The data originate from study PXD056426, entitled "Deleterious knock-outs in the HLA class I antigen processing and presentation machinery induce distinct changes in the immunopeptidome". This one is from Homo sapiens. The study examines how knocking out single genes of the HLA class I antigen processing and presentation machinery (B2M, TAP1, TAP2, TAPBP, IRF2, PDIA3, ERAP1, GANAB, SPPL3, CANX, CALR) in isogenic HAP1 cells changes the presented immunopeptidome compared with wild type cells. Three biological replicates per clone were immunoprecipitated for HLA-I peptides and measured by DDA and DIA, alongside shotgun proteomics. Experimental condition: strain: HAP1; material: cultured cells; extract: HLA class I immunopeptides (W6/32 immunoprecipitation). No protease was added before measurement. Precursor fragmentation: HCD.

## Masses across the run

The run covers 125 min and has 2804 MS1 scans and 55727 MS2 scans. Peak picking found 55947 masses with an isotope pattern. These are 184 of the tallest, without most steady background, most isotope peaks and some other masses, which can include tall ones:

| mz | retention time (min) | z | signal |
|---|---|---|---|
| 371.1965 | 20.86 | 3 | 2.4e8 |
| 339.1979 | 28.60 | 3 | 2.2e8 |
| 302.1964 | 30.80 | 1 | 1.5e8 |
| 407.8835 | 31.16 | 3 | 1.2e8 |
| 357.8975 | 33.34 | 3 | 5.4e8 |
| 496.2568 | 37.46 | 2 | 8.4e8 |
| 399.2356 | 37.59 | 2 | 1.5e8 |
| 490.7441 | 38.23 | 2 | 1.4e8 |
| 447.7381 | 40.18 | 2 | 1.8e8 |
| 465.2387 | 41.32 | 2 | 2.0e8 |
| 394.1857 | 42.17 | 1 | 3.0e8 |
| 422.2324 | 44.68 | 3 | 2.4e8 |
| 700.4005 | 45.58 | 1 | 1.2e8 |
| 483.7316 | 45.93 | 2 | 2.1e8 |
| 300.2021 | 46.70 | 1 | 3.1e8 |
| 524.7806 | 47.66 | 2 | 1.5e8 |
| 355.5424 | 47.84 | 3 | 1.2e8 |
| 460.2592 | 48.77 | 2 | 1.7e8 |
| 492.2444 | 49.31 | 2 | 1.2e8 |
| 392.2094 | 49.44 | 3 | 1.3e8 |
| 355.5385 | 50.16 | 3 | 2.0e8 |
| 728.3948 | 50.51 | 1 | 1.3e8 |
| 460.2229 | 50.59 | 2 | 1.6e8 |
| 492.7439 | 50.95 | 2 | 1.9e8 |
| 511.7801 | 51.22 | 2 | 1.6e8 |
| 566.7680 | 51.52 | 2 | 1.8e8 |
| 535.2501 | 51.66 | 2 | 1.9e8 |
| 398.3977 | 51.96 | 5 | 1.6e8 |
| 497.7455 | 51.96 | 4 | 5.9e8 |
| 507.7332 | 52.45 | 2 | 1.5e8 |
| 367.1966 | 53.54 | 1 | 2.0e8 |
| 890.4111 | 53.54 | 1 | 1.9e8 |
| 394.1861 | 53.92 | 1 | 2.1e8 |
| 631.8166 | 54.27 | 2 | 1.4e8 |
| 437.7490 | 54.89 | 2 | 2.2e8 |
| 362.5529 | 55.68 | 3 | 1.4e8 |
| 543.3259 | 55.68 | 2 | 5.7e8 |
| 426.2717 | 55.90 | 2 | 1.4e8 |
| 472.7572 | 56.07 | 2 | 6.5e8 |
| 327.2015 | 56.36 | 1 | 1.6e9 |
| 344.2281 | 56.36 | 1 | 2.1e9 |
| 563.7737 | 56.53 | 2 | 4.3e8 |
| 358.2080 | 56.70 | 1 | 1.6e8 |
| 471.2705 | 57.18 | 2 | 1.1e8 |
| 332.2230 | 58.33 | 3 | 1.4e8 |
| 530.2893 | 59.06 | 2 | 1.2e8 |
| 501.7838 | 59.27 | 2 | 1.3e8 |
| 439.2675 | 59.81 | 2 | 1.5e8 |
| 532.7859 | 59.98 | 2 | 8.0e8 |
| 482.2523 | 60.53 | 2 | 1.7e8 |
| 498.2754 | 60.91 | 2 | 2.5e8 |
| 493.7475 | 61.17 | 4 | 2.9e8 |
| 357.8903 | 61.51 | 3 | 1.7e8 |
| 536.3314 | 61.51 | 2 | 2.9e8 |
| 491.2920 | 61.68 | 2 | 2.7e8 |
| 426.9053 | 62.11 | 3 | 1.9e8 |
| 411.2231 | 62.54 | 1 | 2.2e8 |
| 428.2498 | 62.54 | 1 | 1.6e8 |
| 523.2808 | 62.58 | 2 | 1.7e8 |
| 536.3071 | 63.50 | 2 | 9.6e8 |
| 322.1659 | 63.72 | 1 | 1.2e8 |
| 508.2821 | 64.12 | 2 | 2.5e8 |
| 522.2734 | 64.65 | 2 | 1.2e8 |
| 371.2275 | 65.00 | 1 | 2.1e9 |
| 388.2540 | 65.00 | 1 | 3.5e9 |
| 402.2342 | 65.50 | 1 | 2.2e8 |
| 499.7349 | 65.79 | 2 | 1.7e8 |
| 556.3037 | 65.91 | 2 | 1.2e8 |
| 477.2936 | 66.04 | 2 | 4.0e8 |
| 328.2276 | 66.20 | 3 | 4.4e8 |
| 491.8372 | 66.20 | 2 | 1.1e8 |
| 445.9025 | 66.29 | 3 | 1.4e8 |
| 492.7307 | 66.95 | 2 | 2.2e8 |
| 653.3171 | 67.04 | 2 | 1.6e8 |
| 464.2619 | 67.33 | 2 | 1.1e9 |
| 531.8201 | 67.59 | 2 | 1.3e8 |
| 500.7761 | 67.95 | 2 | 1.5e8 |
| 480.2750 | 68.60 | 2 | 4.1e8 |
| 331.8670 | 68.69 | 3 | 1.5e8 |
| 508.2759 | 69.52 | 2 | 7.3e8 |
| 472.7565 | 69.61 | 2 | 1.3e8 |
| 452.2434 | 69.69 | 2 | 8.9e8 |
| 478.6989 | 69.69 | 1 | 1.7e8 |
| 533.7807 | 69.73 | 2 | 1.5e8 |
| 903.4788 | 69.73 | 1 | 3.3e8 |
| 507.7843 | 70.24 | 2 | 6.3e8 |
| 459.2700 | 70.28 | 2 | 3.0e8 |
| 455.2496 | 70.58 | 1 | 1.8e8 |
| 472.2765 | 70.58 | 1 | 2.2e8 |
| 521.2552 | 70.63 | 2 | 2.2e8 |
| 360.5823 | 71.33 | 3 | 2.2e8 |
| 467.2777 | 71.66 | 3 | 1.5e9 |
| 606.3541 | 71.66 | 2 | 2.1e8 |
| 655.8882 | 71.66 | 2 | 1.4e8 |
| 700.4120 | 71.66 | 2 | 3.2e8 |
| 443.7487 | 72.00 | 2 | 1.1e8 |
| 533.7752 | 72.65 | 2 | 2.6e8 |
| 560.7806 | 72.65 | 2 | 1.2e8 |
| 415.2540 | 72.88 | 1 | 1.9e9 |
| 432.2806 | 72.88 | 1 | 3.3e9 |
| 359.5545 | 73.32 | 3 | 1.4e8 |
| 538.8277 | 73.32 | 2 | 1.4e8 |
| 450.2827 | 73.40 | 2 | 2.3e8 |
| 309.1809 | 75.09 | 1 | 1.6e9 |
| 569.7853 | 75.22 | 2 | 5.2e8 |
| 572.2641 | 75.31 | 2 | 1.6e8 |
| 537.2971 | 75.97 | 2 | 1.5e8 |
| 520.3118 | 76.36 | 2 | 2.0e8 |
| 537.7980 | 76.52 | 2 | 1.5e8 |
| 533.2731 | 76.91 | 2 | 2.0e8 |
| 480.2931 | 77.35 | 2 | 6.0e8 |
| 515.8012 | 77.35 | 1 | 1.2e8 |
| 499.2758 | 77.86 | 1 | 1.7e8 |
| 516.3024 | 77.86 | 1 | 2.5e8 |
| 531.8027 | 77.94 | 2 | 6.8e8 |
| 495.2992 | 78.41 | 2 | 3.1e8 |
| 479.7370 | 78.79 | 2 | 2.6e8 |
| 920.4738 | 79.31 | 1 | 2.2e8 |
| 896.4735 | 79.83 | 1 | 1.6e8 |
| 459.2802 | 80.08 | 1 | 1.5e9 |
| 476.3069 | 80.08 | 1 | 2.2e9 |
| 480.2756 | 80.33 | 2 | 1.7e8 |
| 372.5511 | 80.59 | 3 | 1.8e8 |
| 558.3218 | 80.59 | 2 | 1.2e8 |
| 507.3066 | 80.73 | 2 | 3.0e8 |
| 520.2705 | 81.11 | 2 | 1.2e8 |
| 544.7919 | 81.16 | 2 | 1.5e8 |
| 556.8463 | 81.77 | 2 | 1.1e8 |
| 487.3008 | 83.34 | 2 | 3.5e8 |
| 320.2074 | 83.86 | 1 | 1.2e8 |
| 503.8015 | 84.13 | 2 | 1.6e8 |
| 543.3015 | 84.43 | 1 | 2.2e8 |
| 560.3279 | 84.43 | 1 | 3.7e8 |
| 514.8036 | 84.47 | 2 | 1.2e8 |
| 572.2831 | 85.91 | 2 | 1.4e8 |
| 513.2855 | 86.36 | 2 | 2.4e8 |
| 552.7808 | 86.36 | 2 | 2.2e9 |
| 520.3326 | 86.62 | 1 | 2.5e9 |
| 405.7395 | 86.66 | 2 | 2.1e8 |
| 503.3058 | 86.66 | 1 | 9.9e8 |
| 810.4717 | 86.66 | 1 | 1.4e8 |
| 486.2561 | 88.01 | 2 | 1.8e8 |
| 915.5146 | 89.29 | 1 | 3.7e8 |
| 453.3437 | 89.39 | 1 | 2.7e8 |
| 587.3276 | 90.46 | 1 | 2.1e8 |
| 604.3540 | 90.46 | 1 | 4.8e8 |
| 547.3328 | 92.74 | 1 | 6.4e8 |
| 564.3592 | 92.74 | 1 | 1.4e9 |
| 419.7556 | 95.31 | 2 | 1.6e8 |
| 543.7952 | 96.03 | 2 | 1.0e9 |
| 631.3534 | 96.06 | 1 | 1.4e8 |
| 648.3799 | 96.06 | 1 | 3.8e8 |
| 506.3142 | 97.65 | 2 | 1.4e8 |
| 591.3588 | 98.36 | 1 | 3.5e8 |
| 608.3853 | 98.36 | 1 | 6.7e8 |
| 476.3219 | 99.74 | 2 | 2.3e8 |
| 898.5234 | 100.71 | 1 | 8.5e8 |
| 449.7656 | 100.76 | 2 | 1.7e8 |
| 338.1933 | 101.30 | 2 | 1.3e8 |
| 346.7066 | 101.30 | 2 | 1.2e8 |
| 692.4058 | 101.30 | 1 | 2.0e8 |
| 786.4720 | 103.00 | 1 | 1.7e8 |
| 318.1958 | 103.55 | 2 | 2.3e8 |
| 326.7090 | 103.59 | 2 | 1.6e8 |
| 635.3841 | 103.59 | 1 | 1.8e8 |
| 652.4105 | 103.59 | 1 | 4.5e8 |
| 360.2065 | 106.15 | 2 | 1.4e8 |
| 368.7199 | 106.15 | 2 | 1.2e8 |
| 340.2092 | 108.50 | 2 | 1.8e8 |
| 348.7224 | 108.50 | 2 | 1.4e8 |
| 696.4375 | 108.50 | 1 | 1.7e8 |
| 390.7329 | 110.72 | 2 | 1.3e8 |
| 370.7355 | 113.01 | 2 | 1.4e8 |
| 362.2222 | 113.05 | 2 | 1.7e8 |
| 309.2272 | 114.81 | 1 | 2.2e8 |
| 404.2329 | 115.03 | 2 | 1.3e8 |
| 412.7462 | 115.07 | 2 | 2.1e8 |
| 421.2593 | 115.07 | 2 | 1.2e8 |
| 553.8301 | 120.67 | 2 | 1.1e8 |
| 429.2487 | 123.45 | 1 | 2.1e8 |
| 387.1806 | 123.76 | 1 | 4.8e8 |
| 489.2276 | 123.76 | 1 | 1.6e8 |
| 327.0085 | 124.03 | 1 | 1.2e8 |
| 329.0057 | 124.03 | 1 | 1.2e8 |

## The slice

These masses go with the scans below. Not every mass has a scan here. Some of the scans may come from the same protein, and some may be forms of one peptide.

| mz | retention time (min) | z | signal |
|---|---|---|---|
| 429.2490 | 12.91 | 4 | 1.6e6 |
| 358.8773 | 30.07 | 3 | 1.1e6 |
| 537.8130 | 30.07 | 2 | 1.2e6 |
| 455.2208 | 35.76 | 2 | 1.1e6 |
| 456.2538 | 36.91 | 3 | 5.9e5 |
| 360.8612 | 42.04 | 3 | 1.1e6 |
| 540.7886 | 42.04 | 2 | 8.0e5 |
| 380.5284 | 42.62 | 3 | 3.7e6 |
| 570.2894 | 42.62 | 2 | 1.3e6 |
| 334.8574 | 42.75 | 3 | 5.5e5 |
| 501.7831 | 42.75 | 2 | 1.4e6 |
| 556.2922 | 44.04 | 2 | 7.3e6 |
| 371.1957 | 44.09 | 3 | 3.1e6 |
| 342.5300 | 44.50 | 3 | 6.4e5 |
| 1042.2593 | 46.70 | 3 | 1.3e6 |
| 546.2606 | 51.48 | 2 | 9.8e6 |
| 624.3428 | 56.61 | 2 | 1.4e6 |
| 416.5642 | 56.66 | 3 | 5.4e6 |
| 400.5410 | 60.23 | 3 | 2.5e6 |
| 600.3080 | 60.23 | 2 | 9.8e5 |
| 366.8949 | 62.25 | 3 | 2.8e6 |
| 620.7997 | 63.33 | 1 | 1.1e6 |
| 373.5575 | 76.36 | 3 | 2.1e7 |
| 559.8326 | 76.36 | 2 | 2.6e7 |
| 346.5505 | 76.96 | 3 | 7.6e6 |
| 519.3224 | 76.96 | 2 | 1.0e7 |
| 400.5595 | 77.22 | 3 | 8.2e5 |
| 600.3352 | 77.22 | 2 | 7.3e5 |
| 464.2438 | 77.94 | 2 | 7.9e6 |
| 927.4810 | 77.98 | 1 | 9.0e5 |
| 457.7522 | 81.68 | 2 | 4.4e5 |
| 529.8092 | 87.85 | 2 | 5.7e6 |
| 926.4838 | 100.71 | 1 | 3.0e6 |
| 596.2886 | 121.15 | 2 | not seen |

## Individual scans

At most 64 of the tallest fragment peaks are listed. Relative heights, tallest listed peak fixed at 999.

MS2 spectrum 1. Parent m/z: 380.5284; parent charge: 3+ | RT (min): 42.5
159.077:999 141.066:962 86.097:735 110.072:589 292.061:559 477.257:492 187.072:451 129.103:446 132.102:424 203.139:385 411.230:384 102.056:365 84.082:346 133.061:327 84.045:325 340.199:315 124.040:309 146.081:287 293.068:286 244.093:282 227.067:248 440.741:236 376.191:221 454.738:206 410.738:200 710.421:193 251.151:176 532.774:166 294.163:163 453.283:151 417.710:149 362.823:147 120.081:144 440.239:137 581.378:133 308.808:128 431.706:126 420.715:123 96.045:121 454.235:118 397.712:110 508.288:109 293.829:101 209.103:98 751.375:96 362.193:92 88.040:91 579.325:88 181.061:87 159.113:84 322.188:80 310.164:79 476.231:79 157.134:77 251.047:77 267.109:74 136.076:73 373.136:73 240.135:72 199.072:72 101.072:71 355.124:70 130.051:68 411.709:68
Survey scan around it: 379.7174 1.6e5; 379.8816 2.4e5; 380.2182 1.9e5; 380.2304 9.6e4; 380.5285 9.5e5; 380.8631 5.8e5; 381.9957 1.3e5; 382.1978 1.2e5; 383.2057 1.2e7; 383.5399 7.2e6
Fragment ions: 159.077: a2; 86.097: immonium L/I; 110.072: immonium H; 477.257: y8++; 187.072: b2; 132.102: y1; 203.139: y2; 411.230: y7-NH3++; 102.056: immonium E; 84.082: immonium K-NH3; 84.045: immonium E-H2O; 340.199: y3; 410.738: y7-H2O++; 710.421: y6; 532.774: y9-H2O++; 453.283: y4; 581.378: y5; 508.288: EKIH internal; 88.040: immonium D; 322.188: y3-H2O; 373.136: EDQ internal; 101.072: immonium Q; 355.124: EDQ-H2O internal
Match: GEDQEKIHAL, 99%
Source protein: Uveal autoantigen with coiled-coil domains and ankyrin repeats (UACA, Q9BZF9)

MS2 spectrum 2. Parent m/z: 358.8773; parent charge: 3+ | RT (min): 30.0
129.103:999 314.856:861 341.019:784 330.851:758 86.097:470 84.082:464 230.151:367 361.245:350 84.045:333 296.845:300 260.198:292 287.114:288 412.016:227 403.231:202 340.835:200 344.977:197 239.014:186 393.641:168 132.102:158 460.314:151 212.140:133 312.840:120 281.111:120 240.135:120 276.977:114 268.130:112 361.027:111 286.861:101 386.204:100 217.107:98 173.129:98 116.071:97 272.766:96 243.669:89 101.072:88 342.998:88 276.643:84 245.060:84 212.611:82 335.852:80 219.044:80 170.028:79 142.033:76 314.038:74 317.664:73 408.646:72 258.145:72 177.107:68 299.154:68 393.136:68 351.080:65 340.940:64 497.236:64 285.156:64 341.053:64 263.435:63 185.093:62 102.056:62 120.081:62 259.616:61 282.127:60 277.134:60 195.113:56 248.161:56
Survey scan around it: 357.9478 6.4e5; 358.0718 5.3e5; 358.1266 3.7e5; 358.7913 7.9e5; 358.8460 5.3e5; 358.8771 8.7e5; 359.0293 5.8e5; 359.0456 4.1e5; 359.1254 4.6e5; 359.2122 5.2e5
Fragment ions: 86.097: immonium L/I; 84.082: immonium K-NH3; 230.151: a2; 361.245: y3; 84.045: immonium E-H2O; 260.198: y2; 132.102: y1; 460.314: y4; 240.135: b2-H2O; 386.204: b3; 101.072: immonium Q; 258.145: b2; 299.154: b5-H2O++; 497.236: b4-NH3; 185.093: b3-NH3++; 102.056: immonium E
Match: KEQQTVTKL, 99%
Source protein: Uveal autoantigen with coiled-coil domains and ankyrin repeats (UACA, Q9BZF9)

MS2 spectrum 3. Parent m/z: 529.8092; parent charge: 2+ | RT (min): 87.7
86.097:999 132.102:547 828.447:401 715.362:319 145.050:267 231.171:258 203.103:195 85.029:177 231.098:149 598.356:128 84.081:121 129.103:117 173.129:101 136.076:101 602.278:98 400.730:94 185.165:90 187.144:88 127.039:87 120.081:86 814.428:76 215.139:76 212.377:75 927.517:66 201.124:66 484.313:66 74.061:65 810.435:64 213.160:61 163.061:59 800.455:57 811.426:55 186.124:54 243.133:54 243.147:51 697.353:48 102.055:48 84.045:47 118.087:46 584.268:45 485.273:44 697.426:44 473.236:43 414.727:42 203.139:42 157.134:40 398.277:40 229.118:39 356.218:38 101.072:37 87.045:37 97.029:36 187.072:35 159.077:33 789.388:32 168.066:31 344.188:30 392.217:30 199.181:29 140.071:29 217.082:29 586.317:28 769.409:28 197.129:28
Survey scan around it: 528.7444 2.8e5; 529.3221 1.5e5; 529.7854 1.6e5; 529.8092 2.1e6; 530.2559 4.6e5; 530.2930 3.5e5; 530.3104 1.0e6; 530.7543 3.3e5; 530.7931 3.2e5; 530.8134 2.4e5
Fragment ions: 86.097: immonium L/I; 132.102: y1; 828.447: b7; 715.362: b6; 231.171: y2; 203.103: a2; 231.098: b2; 84.081: immonium K-NH3; 602.278: b5; 215.139: EL-CO internal; 927.517: b8; 484.313: KELL internal; 74.061: a1; 810.435: b7-H2O; 213.160: y2-H2O; 800.455: a7; 811.426: b7-NH3; 243.133: EL internal; 243.147: NK internal; 697.353: b6-H2O; 102.055: immonium E; 84.045: immonium E-H2O; 584.268: b5-H2O; 485.273: NKEL internal; 473.236: b4; 414.727: b7++; 356.218: ELL internal
Match: TENKELLVL, 99%
Source protein: BBSome complex member BBS1 (BBS1, Q8NFJ9)

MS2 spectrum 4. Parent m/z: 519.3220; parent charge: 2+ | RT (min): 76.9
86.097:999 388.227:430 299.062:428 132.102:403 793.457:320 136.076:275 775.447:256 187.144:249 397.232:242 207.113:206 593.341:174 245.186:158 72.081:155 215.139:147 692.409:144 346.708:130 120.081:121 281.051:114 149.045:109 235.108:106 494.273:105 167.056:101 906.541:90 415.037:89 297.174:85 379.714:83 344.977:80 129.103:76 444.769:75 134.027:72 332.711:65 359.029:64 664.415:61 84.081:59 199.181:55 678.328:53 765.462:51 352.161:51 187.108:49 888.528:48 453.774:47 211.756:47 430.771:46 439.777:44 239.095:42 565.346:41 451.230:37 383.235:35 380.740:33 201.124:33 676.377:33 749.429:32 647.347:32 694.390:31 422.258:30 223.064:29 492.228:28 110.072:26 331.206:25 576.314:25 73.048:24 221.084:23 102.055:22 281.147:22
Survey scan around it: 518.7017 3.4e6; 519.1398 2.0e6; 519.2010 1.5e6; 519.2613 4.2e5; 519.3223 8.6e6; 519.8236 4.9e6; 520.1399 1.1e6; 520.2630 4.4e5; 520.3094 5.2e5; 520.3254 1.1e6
Fragment ions: 86.097: immonium L/I; 388.227: b7-H2O++; 132.102: y1; 793.457: b7; 775.447: b7-H2O; 187.144: TI-CO internal; 397.232: b7++; 593.341: b5; 245.186: y2; 72.081: immonium V; 215.139: TI internal; 692.409: b6; 346.708: b6++; 494.273: b4; 906.541: b8; 297.174: b5++; 444.769: b8-H2O++; 664.415: a6; 84.081: immonium K-NH3; 765.462: a7; 352.161: DHV internal; 888.528: b8-H2O; 453.774: b8++; 565.346: a5; 451.230: DHVV internal; 201.124: VT internal; 110.072: immonium H; 576.314: b5-NH3
Match: KLDHVVTII, 55%; KHLDVVTLL, 40%
Source protein: Protein arginine N-methyltransferase 1 (PRMT1, Q99873), if the peptide is right

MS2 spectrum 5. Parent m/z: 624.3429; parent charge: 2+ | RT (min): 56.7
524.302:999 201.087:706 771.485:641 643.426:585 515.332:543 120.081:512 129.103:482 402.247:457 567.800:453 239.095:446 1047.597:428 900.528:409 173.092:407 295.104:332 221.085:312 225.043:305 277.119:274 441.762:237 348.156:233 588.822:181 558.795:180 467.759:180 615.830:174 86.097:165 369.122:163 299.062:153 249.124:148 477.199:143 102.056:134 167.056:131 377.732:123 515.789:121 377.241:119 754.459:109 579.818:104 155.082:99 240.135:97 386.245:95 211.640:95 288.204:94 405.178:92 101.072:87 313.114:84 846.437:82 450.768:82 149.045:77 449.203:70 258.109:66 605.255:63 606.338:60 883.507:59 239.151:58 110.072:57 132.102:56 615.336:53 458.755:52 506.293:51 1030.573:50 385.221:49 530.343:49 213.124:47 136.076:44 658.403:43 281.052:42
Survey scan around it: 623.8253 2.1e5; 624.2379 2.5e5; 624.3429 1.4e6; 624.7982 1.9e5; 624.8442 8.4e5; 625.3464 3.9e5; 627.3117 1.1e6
Fragment ions: 524.302: y8++; 201.087: b2; 771.485: y6; 643.426: y5; 515.332: y4; 120.081: immonium F; 402.247: y3; 1047.597: y8; 900.528: y7; 173.092: a2; 277.119: EF internal; 441.762: y7-H2O++; 348.156: b3; 588.822: y9++; 558.795: b9++; 615.830: p-NH3++; 86.097: immonium L/I; 249.124: EF-CO internal; 477.199: b4; 102.056: immonium E; 377.732: y6-NH3++; 515.789: y8-NH3++; 754.459: y6-NH3; 579.818: y9-H2O++; 386.245: y6++; 288.204: y2; 405.178: FEQ internal; 101.072: immonium Q; 846.437: b7; 450.768: y7++; 449.203: a4; 258.109: EQ internal; 605.255: b5; 883.507: y7-NH3; 132.102: y1; 615.336: p-H2O++; 1030.573: y8-NH3; 385.221: y3-NH3
Match: AEFEQKINRL, 99%
Source protein: Pericentriolar material 1 protein (PCM1, Q15154)

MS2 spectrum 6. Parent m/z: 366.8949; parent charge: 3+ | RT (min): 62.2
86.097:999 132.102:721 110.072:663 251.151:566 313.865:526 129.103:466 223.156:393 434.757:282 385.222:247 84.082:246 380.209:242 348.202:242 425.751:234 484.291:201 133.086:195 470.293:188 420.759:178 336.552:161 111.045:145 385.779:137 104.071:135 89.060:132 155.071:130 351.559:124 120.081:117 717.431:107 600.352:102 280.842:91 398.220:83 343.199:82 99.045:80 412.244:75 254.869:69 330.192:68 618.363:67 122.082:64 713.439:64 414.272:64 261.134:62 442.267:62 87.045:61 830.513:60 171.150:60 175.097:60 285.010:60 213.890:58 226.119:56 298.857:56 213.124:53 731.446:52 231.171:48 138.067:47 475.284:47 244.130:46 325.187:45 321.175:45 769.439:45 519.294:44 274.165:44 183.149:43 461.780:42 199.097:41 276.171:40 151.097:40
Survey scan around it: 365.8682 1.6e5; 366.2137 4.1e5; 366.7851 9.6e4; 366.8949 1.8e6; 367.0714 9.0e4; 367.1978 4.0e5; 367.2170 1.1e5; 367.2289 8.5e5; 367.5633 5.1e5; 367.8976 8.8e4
Fragment ions: 86.097: immonium L/I; 132.102: y1; 110.072: immonium H; 251.151: b2; 223.156: a2; 434.757: b7++; 385.222: b6++; 84.082: immonium K-NH3; 380.209: b3-H2O; 425.751: b7-H2O++; 484.291: b8++; 120.081: immonium F; 398.220: b3; 343.199: DKV internal; 442.267: DKVV internal; 830.513: y7-H2O; 231.171: y2; 475.284: b8-H2O++; 244.130: KD internal; 321.175: b5++; 769.439: b6; 519.294: FKDK internal; 276.171: FK internal
Match: HLFKDKVVL, 50%; HIFKDKVVL, 50%
Source protein: Protein arginine N-methyltransferase 1 (PRMT1, Q99873) (or a close relative)

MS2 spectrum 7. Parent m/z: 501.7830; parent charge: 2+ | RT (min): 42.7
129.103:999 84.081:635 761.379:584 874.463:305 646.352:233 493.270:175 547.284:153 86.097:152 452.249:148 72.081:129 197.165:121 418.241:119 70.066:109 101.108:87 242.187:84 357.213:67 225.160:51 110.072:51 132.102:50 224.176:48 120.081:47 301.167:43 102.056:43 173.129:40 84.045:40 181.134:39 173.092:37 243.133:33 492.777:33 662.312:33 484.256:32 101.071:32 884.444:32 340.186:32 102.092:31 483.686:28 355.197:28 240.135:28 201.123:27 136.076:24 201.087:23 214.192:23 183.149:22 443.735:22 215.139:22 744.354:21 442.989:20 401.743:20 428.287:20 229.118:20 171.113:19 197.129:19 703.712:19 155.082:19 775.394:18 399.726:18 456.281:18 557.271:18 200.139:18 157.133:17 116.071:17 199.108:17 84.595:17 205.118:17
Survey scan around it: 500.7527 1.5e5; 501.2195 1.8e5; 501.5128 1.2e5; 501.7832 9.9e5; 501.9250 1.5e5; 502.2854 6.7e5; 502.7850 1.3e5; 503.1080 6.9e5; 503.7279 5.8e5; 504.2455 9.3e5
Fragment ions: 84.081: immonium K-NH3; 761.379: y7; 874.463: y8; 646.352: y6; 493.270: p-NH3++; 547.284: y5; 86.097: immonium L/I; 72.081: immonium V; 418.241: y4; 101.108: a1; 242.187: b2; 357.213: b3; 225.160: b2-NH3; 224.176: b2-H2O; 102.056: immonium E; 84.045: immonium E-H2O; 492.777: p-H2O++; 340.186: b3-NH3; 201.123: LD-CO internal; 214.192: a2; 744.354: y7-NH3; 428.287: a4; 229.118: LD internal; 399.726: b7++; 456.281: b4; 205.118: y2
Match: KLDVEGRSV, 99%
Source protein: Uveal autoantigen with coiled-coil domains and ankyrin repeats (UACA, Q9BZF9)

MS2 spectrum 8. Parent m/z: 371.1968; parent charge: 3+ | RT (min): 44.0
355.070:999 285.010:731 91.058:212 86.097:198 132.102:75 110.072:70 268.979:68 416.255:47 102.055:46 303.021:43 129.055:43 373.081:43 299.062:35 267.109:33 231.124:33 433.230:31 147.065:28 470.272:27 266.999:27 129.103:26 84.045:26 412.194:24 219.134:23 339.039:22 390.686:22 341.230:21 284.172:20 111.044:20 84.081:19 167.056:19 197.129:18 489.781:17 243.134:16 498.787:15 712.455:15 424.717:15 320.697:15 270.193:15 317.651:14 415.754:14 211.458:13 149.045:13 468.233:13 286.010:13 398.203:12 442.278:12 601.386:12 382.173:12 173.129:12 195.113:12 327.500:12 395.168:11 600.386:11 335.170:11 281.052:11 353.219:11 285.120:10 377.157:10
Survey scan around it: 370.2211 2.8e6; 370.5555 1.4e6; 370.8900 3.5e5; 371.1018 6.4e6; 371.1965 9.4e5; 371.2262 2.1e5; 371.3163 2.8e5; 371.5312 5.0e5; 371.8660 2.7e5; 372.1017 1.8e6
Fragment ions: 86.097: immonium L/I; 132.102: y1; 110.072: immonium H; 102.055: immonium E; 267.109: b2; 84.045: immonium E-H2O; 219.134: y2; 390.686: b6++; 84.081: immonium K-NH3; 317.651: b5-H2O++; 382.173: b6-NH3++; 395.168: b3; 377.157: b3-H2O
Match: HEQKEQISL, 90%
Source protein: Serine/threonine-protein phosphatase 2A regulatory subunit B'' subunit beta (PPP2R3B, Q9Y5P8)

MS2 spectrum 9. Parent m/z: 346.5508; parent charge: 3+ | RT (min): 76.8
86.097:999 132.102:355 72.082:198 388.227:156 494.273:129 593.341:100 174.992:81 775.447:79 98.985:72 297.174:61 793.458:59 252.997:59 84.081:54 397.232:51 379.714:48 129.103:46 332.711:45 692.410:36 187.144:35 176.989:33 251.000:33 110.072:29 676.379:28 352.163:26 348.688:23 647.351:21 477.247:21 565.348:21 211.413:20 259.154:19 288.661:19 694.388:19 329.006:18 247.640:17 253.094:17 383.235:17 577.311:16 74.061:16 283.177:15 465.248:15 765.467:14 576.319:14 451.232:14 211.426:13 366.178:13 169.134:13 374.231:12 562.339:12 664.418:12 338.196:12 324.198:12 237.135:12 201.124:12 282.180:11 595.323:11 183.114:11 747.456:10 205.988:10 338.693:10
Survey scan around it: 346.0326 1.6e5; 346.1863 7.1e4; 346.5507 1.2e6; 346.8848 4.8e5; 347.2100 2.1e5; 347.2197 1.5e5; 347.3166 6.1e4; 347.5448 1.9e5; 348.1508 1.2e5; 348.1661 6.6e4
Fragment ions: 86.097: immonium L/I; 132.102: y1; 72.082: immonium V; 388.227: b7-H2O++; 494.273: b4; 593.341: b5; 775.447: b7-H2O; 297.174: b5++; 793.458: b7; 84.081: immonium K-NH3; 397.232: b7++; 692.410: b6; 110.072: immonium H; 352.163: DHV internal; 477.247: b4-NH3; 565.348: a5; 288.661: b5-NH3++; 247.640: b4++; 253.094: DH internal; 74.061: immonium T; 465.248: LDHV internal; 765.467: a7; 576.319: b5-NH3; 451.232: DHVV internal; 366.178: LDH internal; 664.418: a6; 338.196: b6-NH3++; 237.135: HV internal; 201.124: VT internal; 183.114: VT-H2O internal
Match: KLDHVVTII, 70%; KHLDVVTLL, 25%
Source protein: Protein arginine N-methyltransferase 1 (PRMT1, Q99873), if the peptide is right

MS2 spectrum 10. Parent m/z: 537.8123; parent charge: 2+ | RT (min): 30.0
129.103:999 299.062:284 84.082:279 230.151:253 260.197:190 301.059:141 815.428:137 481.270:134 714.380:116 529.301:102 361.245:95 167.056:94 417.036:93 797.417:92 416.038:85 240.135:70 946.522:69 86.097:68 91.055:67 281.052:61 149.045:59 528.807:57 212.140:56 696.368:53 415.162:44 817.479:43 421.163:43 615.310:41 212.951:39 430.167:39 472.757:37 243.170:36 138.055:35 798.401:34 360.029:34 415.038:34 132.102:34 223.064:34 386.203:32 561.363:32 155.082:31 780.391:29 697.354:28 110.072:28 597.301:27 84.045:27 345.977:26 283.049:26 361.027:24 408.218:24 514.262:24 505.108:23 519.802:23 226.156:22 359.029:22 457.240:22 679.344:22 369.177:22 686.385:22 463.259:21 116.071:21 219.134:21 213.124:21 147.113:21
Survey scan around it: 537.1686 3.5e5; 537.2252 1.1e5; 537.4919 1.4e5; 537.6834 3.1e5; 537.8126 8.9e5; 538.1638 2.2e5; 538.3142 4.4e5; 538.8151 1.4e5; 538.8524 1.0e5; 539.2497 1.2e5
Same neutral mass as scan 2, in a different charge state and at about the same time. The peaks in common include that scan's b3, y1, y2 and y3.
Fragment ions: 84.082: immonium K-NH3; 230.151: a2; 260.197: y2; 815.428: b7; 714.380: b6; 529.301: p-NH3++; 361.245: y3; 797.417: b7-H2O; 240.135: b2-H2O; 946.522: y8; 86.097: immonium L/I; 528.807: p-H2O++; 696.368: b6-H2O; 817.479: y7; 615.310: b5; 243.170: y2-NH3; 798.401: b7-NH3; 132.102: y1; 386.203: b3; 561.363: y5; 697.354: b6-NH3; 597.301: b5-H2O; 84.045: immonium E-H2O; 408.218: b7++; 514.262: b4; 457.240: QQTV internal; 369.177: b3-NH3; 686.385: a6; 463.259: b8-H2O++
Match: KEQQTVTKL, 99%
Source protein: Uveal autoantigen with coiled-coil domains and ankyrin repeats (UACA, Q9BZF9)

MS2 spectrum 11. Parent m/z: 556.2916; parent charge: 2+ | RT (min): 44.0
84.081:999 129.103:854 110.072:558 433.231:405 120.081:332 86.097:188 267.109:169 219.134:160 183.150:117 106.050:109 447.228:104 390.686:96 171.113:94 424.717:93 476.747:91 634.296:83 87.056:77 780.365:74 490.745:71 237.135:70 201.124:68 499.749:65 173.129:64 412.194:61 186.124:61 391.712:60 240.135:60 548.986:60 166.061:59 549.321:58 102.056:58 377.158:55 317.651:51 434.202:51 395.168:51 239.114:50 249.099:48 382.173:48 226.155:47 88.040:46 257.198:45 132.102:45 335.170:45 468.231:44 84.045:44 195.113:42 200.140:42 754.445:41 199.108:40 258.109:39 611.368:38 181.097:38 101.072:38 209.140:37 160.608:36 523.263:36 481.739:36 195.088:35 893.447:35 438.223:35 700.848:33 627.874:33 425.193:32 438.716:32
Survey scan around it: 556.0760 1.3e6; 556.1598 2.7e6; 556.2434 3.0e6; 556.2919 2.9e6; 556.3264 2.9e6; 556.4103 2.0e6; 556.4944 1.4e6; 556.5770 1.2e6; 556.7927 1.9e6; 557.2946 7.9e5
Same neutral mass as scan 8, at another charge and at about the same time. The peaks in common include that scan's b2, b3, b6++, y1 and y2.
Fragment ions: 84.081: immonium K-NH3; 110.072: immonium H; 86.097: immonium L/I; 267.109: b2; 219.134: y2; 447.228: b7++; 390.686: b6++; 634.296: b5-H2O; 780.365: b6; 490.745: b8++; 201.124: y2-H2O; 102.056: immonium E; 377.158: b3-H2O; 317.651: b5-H2O++; 395.168: b3; 239.114: a2; 249.099: b2-H2O; 382.173: b6-NH3++; 132.102: y1; 84.045: immonium E-H2O; 101.072: immonium Q; 523.263: b4; 481.739: b8-H2O++; 893.447: b7; 438.223: b7-H2O++; 438.716: b7-NH3++
Match: HEQKEQISL, 99%
Source protein: Serine/threonine-protein phosphatase 2A regulatory subunit B'' subunit beta (PPP2R3B, Q9Y5P8)

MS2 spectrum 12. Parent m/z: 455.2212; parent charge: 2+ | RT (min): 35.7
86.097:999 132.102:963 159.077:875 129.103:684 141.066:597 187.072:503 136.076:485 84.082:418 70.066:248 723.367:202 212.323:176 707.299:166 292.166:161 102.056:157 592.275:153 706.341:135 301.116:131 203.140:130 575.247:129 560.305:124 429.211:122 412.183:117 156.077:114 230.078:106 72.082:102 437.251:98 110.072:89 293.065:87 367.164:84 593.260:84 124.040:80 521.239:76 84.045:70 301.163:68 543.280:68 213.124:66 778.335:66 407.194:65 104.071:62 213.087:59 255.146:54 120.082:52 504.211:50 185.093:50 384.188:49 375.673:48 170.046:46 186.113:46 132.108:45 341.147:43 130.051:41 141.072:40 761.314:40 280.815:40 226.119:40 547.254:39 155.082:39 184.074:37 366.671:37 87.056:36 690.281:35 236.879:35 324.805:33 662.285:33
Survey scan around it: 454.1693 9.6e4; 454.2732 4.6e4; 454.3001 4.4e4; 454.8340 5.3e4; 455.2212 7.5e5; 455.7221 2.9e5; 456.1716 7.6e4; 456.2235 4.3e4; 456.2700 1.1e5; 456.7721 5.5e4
Fragment ions: 86.097: immonium L/I; 132.102: y1; 159.077: a2; 187.072: b2; 136.076: immonium Y; 84.082: immonium K-NH3; 723.367: y6; 707.299: b6; 292.166: YK internal; 102.056: immonium E; 706.341: y6-NH3; 301.116: DNA internal; 203.140: y2; 575.247: b5-H2O; 560.305: y5; 429.211: KDNA internal; 230.078: DN internal; 593.260: b5; 521.239: YKDN internal; 84.045: immonium E-H2O; 543.280: y5-NH3; 778.335: b7; 407.194: YKD internal; 761.314: b7-NH3; 87.056: immonium N; 690.281: b6-NH3
Match: GEYKDNAL, 99%
Source protein: Syntaxin-binding protein 1 (STXBP1, P61764)

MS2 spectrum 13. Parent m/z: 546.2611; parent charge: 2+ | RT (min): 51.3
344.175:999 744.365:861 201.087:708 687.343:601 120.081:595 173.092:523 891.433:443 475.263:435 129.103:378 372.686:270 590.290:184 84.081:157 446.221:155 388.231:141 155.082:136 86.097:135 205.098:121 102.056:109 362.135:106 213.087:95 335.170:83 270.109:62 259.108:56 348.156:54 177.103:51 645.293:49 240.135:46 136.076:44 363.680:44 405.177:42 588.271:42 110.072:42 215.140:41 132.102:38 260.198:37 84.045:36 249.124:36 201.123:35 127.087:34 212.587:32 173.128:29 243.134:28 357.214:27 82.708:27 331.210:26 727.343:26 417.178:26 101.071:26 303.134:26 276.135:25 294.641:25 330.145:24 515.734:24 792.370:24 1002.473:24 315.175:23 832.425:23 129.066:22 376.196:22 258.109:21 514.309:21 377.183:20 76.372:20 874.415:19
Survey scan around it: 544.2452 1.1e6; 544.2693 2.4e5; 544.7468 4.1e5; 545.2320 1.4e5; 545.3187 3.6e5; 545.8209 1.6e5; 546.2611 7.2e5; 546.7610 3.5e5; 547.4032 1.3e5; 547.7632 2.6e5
Fragment ions: 344.175: y7++; 744.365: y8; 201.087: b2; 687.343: y7; 120.081: immonium F; 173.092: a2; 891.433: y9; 475.263: y5; 372.686: y8++; 590.290: y6; 446.221: y9++; 388.231: y4; 155.082: GP internal; 205.098: FG internal; 102.056: immonium E; 213.087: PD internal; 335.170: y7-H2O++; 270.109: GPD internal; 348.156: b3; 177.103: FG-CO internal; 363.680: y8-H2O++; 405.177: b4; 84.045: immonium E-H2O; 127.087: GP-CO internal; 331.210: y3; 727.343: y8-NH3; 417.178: FGPD internal; 330.145: b3-H2O; 1002.473: y10-H2O; 377.183: a4
Match: AEFGPDSGGRV, 99%
Source protein: YEATS domain-containing protein 4 (YEATS4, O95619)

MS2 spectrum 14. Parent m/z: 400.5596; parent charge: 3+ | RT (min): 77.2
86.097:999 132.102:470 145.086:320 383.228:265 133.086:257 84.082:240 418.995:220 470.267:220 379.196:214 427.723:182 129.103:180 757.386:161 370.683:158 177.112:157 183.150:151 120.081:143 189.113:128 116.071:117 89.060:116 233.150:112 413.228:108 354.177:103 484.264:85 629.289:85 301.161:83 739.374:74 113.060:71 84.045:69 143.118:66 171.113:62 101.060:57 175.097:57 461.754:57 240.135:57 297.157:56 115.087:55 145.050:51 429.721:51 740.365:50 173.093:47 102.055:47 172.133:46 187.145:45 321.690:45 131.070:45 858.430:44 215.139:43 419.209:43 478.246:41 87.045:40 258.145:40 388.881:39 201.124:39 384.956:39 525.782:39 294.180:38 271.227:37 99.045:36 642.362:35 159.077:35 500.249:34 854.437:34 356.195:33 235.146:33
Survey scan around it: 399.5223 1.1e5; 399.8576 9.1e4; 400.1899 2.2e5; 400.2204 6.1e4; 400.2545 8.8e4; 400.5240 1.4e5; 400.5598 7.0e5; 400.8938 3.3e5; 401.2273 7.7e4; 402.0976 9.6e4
Fragment ions: 86.097: immonium L/I; 132.102: y1; 84.082: immonium K-NH3; 379.196: b6++; 427.723: b7++; 757.386: b6; 370.683: b6-NH3++; 233.150: y2; 484.264: b8++; 739.374: b6-H2O; 84.045: immonium E-H2O; 240.135: b2-H2O; 740.365: b6-NH3; 102.055: immonium E; 215.139: y2-H2O; 419.209: b7-NH3++; 258.145: b2; 525.782: b9-H2O++; 642.362: b5; 500.249: DRID internal; 854.437: b7
Match: KEDRIDPLTL, 99%
Source protein: BBSome complex member BBS1 (BBS1, Q8NFJ9)

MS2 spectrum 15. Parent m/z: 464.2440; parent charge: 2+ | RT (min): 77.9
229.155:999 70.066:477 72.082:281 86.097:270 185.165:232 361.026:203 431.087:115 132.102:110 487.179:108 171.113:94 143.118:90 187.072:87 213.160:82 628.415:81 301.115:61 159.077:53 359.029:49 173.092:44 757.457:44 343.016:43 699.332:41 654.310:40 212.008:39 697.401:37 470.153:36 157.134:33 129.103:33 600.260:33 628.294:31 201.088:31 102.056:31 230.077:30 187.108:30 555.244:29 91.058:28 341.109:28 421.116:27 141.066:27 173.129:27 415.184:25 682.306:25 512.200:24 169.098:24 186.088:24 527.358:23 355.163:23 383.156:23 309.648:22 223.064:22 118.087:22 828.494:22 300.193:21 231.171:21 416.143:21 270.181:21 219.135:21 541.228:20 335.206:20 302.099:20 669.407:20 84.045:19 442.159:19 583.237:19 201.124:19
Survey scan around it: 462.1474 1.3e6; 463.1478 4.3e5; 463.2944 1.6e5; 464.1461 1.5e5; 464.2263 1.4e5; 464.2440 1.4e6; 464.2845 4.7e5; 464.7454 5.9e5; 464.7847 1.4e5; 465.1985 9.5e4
Fragment ions: 229.155: y2; 70.066: immonium P; 72.082: immonium V; 86.097: immonium L/I; 185.165: a2; 132.102: y1; 171.113: LG internal; 143.118: LG-CO internal; 187.072: GE internal; 213.160: b2; 301.115: DNA internal; 159.077: GE-CO internal; 699.332: b7; 628.294: b6; 102.056: immonium E; 230.077: DN internal; 415.184: LGED internal; 682.306: b7-NH3; 169.098: AP internal; 186.088: NA internal; 300.193: y3; 416.143: GEDN internal; 270.181: b3; 302.099: GED internal; 84.045: immonium E-H2O
Match: VLGEDNAPL, 98%
Source protein: KiSS-1 receptor (KISS1R, Q969F8)

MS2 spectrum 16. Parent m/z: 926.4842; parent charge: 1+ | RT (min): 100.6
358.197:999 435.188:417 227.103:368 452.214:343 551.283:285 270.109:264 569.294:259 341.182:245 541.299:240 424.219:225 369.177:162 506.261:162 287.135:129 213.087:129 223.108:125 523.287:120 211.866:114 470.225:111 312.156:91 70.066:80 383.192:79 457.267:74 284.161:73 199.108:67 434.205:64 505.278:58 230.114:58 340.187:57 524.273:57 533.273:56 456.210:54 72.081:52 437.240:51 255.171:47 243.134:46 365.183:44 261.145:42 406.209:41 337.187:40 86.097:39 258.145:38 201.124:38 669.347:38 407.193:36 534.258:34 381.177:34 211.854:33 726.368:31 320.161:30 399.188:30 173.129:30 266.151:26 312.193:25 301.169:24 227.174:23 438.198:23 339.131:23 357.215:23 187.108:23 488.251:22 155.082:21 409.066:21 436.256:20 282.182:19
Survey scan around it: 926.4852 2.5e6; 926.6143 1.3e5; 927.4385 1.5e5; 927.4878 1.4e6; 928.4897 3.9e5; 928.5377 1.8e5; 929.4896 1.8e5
Fragment ions: 358.197: y3; 452.214: b5-H2O; 551.283: b6-H2O; 270.109: GPD internal; 569.294: b6; 541.299: a6; 369.177: GPDV internal; 470.225: b5; 312.156: PDV internal; 70.066: immonium P; 383.192: LGPD internal; 457.267: y4; 340.187: y3-H2O; 72.081: immonium V; 243.134: y2-H2O; 261.145: y2; 337.187: b4-H2O; 86.097: immonium L/I; 258.145: b3; 201.124: b2; 669.347: y6; 726.368: y7; 173.129: a2
Match: SLGPDVPEL, 99%
Source protein: ATP-dependent RNA helicase DHX8 (DHX8, Q14562)

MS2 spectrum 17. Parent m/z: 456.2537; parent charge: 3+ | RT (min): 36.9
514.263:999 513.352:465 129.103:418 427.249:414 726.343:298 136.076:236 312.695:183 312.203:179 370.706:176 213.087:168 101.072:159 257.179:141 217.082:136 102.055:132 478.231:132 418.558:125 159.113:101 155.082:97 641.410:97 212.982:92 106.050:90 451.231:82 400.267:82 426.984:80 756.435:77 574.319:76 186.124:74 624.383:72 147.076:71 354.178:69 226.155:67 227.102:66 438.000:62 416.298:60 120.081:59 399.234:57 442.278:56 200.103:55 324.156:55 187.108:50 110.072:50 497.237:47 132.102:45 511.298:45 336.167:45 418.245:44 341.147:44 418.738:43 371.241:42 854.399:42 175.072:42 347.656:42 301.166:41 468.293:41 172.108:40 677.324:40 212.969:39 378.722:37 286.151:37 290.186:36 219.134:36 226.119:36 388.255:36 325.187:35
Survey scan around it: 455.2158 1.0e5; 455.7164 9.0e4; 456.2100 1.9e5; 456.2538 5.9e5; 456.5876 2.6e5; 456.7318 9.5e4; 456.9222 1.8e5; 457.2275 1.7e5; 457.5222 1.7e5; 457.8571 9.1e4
Fragment ions: 514.263: b4; 513.352: y4; 427.249: y7++; 726.343: b6; 312.695: y5-NH3++; 213.087: DP internal; 101.072: immonium Q; 257.179: y4++; 102.055: immonium E; 641.410: y5; 756.435: y6; 624.383: y5-NH3; 226.155: PK internal; 416.298: y3; 399.234: b3; 497.237: b4-NH3; 132.102: y1; 418.245: y7-H2O++; 341.147: PDQ internal; 418.738: y7-NH3++; 371.241: a3; 854.399: b7; 378.722: y6++; 286.151: b2; 226.119: QP internal
Match: REIDPDQPKRL, 99%
Source protein: Integrator complex subunit 6-like (INTS6L, Q5JSJ4)

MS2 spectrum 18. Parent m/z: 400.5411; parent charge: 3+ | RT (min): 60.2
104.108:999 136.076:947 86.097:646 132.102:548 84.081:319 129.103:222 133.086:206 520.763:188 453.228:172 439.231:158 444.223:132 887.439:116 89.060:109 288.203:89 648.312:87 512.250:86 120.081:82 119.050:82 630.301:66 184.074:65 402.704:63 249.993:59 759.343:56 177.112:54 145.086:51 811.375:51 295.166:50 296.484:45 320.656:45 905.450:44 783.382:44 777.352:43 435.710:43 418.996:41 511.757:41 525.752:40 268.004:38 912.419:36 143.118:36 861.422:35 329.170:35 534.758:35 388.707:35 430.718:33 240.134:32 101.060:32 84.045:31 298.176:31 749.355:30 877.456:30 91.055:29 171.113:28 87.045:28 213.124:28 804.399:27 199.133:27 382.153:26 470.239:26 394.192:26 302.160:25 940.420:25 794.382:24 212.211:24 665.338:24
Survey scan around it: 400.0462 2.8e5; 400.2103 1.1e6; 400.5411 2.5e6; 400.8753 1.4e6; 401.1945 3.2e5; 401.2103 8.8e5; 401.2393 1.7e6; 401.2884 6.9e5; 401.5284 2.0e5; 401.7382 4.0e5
Fragment ions: 136.076: immonium Y; 86.097: immonium L/I; 132.102: y1; 84.081: immonium K-NH3; 453.228: b8++; 444.223: b8-H2O++; 887.439: b8-H2O; 120.081: immonium F; 402.704: b7++; 295.166: y2; 320.656: b6-NH3++; 905.450: b8; 525.752: b9-H2O++; 329.170: b6++; 534.758: b9++; 240.134: b2-H2O; 84.045: immonium E-H2O; 877.456: a8; 804.399: b7; 394.192: b7-NH3++
Match: KEAGRDFTYL, 90%
Source protein: Mitochondrial import inner membrane translocase subunit Tim21 (TIMM21, Q9BVV7)

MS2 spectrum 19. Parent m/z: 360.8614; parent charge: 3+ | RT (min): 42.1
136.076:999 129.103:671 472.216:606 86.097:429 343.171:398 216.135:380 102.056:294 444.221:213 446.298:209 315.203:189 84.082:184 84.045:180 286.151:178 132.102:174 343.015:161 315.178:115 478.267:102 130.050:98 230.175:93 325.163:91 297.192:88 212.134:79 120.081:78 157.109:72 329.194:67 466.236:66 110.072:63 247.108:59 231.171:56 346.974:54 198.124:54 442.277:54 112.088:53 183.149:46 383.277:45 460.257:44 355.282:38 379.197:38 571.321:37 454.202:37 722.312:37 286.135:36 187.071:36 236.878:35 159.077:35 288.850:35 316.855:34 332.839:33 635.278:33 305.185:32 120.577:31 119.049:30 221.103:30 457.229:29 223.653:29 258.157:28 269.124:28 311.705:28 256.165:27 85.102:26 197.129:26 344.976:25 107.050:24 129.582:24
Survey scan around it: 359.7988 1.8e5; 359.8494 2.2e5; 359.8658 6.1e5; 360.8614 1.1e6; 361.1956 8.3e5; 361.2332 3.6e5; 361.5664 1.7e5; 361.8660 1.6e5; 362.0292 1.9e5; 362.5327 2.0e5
Fragment ions: 136.076: immonium Y; 472.216: b4; 86.097: immonium L/I; 343.171: b3; 216.135: SK internal; 102.056: immonium E; 444.221: a4; 446.298: y4; 315.203: SKV internal; 84.082: immonium K-NH3; 84.045: immonium E-H2O; 286.151: b2; 132.102: y1; 315.178: a3; 478.267: YSKV internal; 325.163: b3-H2O; 297.192: SKV-H2O internal; 466.236: b8-H2O++; 231.171: y2; 198.124: SK-H2O internal; 112.088: immonium R-NH3; 379.197: YSK internal; 454.202: b4-H2O; 722.312: b6; 187.071: EG internal; 159.077: EG-CO internal; 635.278: b5; 305.185: y5++; 223.653: y4++; 258.157: a2; 269.124: b2-NH3
Match: REGEYSKVL, 99%
Source protein: Large ribosomal subunit protein uL14m (MRPL14, Q6P1L8)

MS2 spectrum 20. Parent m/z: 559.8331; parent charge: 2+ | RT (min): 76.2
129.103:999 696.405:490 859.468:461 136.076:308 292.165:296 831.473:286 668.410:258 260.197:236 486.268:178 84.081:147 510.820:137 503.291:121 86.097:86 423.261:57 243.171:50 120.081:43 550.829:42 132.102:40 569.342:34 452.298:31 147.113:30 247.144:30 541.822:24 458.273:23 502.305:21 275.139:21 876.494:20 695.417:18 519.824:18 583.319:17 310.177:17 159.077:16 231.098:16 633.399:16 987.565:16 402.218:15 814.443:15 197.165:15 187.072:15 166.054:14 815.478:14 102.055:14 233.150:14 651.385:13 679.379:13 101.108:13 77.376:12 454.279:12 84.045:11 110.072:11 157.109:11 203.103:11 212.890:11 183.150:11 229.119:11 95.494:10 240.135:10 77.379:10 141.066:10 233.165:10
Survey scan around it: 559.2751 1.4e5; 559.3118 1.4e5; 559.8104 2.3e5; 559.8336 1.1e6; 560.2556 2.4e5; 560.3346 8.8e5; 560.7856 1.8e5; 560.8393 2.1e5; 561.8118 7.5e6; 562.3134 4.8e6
Fragment ions: 696.405: b6; 859.468: b7; 136.076: immonium Y; 292.165: b5++; 831.473: a7; 668.410: a6; 260.197: y2; 486.268: b4; 84.081: immonium K-NH3; 86.097: immonium L/I; 423.261: y3; 243.171: y2-NH3; 550.829: p-H2O++; 132.102: y1; 458.273: a4; 502.305: PIYK internal; 583.319: b5; 633.399: y5; 987.565: b8; 102.055: immonium E; 679.379: b6-NH3; 101.108: immonium K; 84.045: immonium E-H2O
Match: RESLPIYKL, 99%
Source protein: ATP-dependent RNA helicase DHX8 (DHX8, Q14562)

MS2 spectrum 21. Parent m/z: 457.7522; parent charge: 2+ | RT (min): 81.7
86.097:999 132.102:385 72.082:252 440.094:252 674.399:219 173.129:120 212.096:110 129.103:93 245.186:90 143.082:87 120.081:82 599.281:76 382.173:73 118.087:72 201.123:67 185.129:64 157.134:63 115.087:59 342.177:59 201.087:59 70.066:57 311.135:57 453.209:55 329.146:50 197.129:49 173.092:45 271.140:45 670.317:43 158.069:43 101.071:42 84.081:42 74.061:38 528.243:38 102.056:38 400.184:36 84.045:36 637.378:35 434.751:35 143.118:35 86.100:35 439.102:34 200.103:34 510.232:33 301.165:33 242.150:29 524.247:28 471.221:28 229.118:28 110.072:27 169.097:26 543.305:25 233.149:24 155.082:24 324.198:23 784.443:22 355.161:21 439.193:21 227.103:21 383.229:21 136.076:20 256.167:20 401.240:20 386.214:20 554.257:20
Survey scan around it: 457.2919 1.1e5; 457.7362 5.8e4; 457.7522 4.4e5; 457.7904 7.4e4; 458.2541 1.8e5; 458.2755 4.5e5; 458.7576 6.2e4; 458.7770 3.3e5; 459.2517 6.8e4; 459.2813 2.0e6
Fragment ions: 86.097: immonium L/I; 132.102: y1; 245.186: y2; 143.082: AA internal; 599.281: b7; 382.173: b4-H2O; 185.129: AL internal; 157.134: AL-CO internal; 115.087: AA-CO internal; 201.087: b2; 311.135: b3-H2O; 329.146: b3; 173.092: a2; 271.140: AGAA internal; 670.317: b8; 101.071: immonium Q; 528.243: b6; 102.056: immonium E; 400.184: b4; 84.045: immonium E-H2O; 200.103: QA internal; 510.232: b6-H2O; 439.193: b5-H2O; 256.167: AAL internal
Match: AEQAGAAALL, 98%
Source protein: Transcription factor SOX-4 (SOX4, Q06945)

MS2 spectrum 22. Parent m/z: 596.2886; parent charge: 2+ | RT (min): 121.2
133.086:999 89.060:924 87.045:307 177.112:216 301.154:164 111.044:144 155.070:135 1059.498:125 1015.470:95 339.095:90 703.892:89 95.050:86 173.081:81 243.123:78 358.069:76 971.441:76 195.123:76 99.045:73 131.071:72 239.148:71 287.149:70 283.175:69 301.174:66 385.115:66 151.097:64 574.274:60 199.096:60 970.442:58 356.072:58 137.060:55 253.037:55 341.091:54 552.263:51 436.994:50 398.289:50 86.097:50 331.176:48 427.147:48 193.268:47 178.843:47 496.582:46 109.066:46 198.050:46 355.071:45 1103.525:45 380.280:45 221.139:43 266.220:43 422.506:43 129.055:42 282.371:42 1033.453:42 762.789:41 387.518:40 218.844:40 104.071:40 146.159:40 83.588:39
Fragment ions: -
Match: unknown

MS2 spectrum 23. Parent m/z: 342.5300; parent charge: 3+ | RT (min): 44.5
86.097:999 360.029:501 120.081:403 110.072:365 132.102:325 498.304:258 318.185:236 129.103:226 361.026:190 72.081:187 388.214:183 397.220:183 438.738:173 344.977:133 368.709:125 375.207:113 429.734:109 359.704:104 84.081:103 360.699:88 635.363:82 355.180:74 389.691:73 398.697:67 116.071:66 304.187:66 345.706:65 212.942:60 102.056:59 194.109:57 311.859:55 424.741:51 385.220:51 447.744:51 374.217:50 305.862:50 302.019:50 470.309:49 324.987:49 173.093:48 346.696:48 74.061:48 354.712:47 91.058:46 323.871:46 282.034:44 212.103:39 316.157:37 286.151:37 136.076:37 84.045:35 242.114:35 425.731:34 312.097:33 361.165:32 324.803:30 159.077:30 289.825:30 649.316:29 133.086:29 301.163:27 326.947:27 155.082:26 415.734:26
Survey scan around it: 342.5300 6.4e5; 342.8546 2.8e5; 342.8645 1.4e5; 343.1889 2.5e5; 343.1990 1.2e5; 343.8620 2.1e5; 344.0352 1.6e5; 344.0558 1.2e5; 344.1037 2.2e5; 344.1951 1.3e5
Fragment ions: 86.097: immonium L/I; 110.072: immonium H; 132.102: y1; 498.304: b4; 318.185: b5++; 72.081: immonium V; 388.214: b7-H2O++; 397.220: b7++; 438.738: b8-H2O++; 368.709: b6++; 359.704: b6-H2O++; 635.363: b5; 102.056: immonium E; 385.220: b3; 447.744: b8++; 470.309: a4; 74.061: immonium T; 286.151: b2; 84.045: immonium E-H2O; 159.077: TG internal
Match: REVIHTGTL, 99%
Source protein: Zinc finger protein 808 (ZNF808, Q8N4W9) (or a close relative)

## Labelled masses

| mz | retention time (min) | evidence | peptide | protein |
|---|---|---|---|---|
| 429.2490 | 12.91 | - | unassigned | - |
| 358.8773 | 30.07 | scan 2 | KEQQTVTKL | UACA |
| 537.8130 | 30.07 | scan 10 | KEQQTVTKL | UACA |
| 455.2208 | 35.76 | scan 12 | GEYKDNAL | STXBP1 |
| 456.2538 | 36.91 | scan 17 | REIDPDQPKRL | INTS6L |
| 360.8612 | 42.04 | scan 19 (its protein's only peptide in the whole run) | REGEYSKVL | MRPL14 (rests on one peptide) |
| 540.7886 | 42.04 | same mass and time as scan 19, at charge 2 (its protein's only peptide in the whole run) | REGEYSKVL | MRPL14 (rests on one peptide) |
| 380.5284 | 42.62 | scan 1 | GEDQEKIHAL | UACA |
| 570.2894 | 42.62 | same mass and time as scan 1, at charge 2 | GEDQEKIHAL | UACA |
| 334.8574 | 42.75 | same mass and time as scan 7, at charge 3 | KLDVEGRSV | UACA |
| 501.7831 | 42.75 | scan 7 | KLDVEGRSV | UACA |
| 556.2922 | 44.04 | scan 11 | HEQKEQISL | PPP2R3B |
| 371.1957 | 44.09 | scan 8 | HEQKEQISL | PPP2R3B |
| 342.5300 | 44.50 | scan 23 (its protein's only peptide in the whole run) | REVIHTGTL | ZNF808 (or a close relative) (rests on one peptide) |
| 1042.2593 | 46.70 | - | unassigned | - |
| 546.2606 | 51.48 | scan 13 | AEFGPDSGGRV | YEATS4 |
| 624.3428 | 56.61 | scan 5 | AEFEQKINRL | PCM1 |
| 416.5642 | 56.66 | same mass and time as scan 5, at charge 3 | AEFEQKINRL | PCM1 |
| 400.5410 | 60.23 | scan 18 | KEAGRDFTYL | TIMM21 |
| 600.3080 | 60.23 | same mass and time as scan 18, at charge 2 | KEAGRDFTYL | TIMM21 |
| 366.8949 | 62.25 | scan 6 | HLFKDKVVL (I or L uncertain) | PRMT1 (or a close relative) |
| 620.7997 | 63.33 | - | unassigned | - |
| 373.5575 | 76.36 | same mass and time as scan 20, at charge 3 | RESLPIYKL | DHX8 |
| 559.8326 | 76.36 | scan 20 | RESLPIYKL | DHX8 |
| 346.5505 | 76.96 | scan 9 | KLDHVVTII (uncertain) | PRMT1, if the peptide is right |
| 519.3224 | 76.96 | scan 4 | KLDHVVTII (uncertain) | PRMT1, if the peptide is right |
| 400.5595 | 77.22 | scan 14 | KEDRIDPLTL | BBS1 |
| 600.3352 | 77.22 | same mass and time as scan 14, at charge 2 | KEDRIDPLTL | BBS1 |
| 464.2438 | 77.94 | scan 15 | VLGEDNAPL | KISS1R |
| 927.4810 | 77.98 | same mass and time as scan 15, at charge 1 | VLGEDNAPL | KISS1R |
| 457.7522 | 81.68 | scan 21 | AEQAGAAALL | SOX4 |
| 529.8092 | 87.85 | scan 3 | TENKELLVL | BBS1 |
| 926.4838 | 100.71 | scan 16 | SLGPDVPEL | DHX8 |
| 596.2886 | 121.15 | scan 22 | unassigned | - |

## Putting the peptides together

- Scans 1, 2, 7 and 10: 3 peptides of Uveal autoantigen with coiled-coil domains and ankyrin repeats (UACA, Q9BZF9). These scans cover residues 63-71, 835-844 and 1144-1152 of its 1416 residues.
- Scans 3 and 14: 2 peptides of BBSome complex member BBS1 (BBS1, Q8NFJ9). These scans cover residues 143-152 and 223-231 of its 593 residues.
- Scans 16 and 20: 2 peptides of ATP-dependent RNA helicase DHX8 (DHX8, Q14562). These scans cover residues 562-570 and 799-807 of its 1220 residues.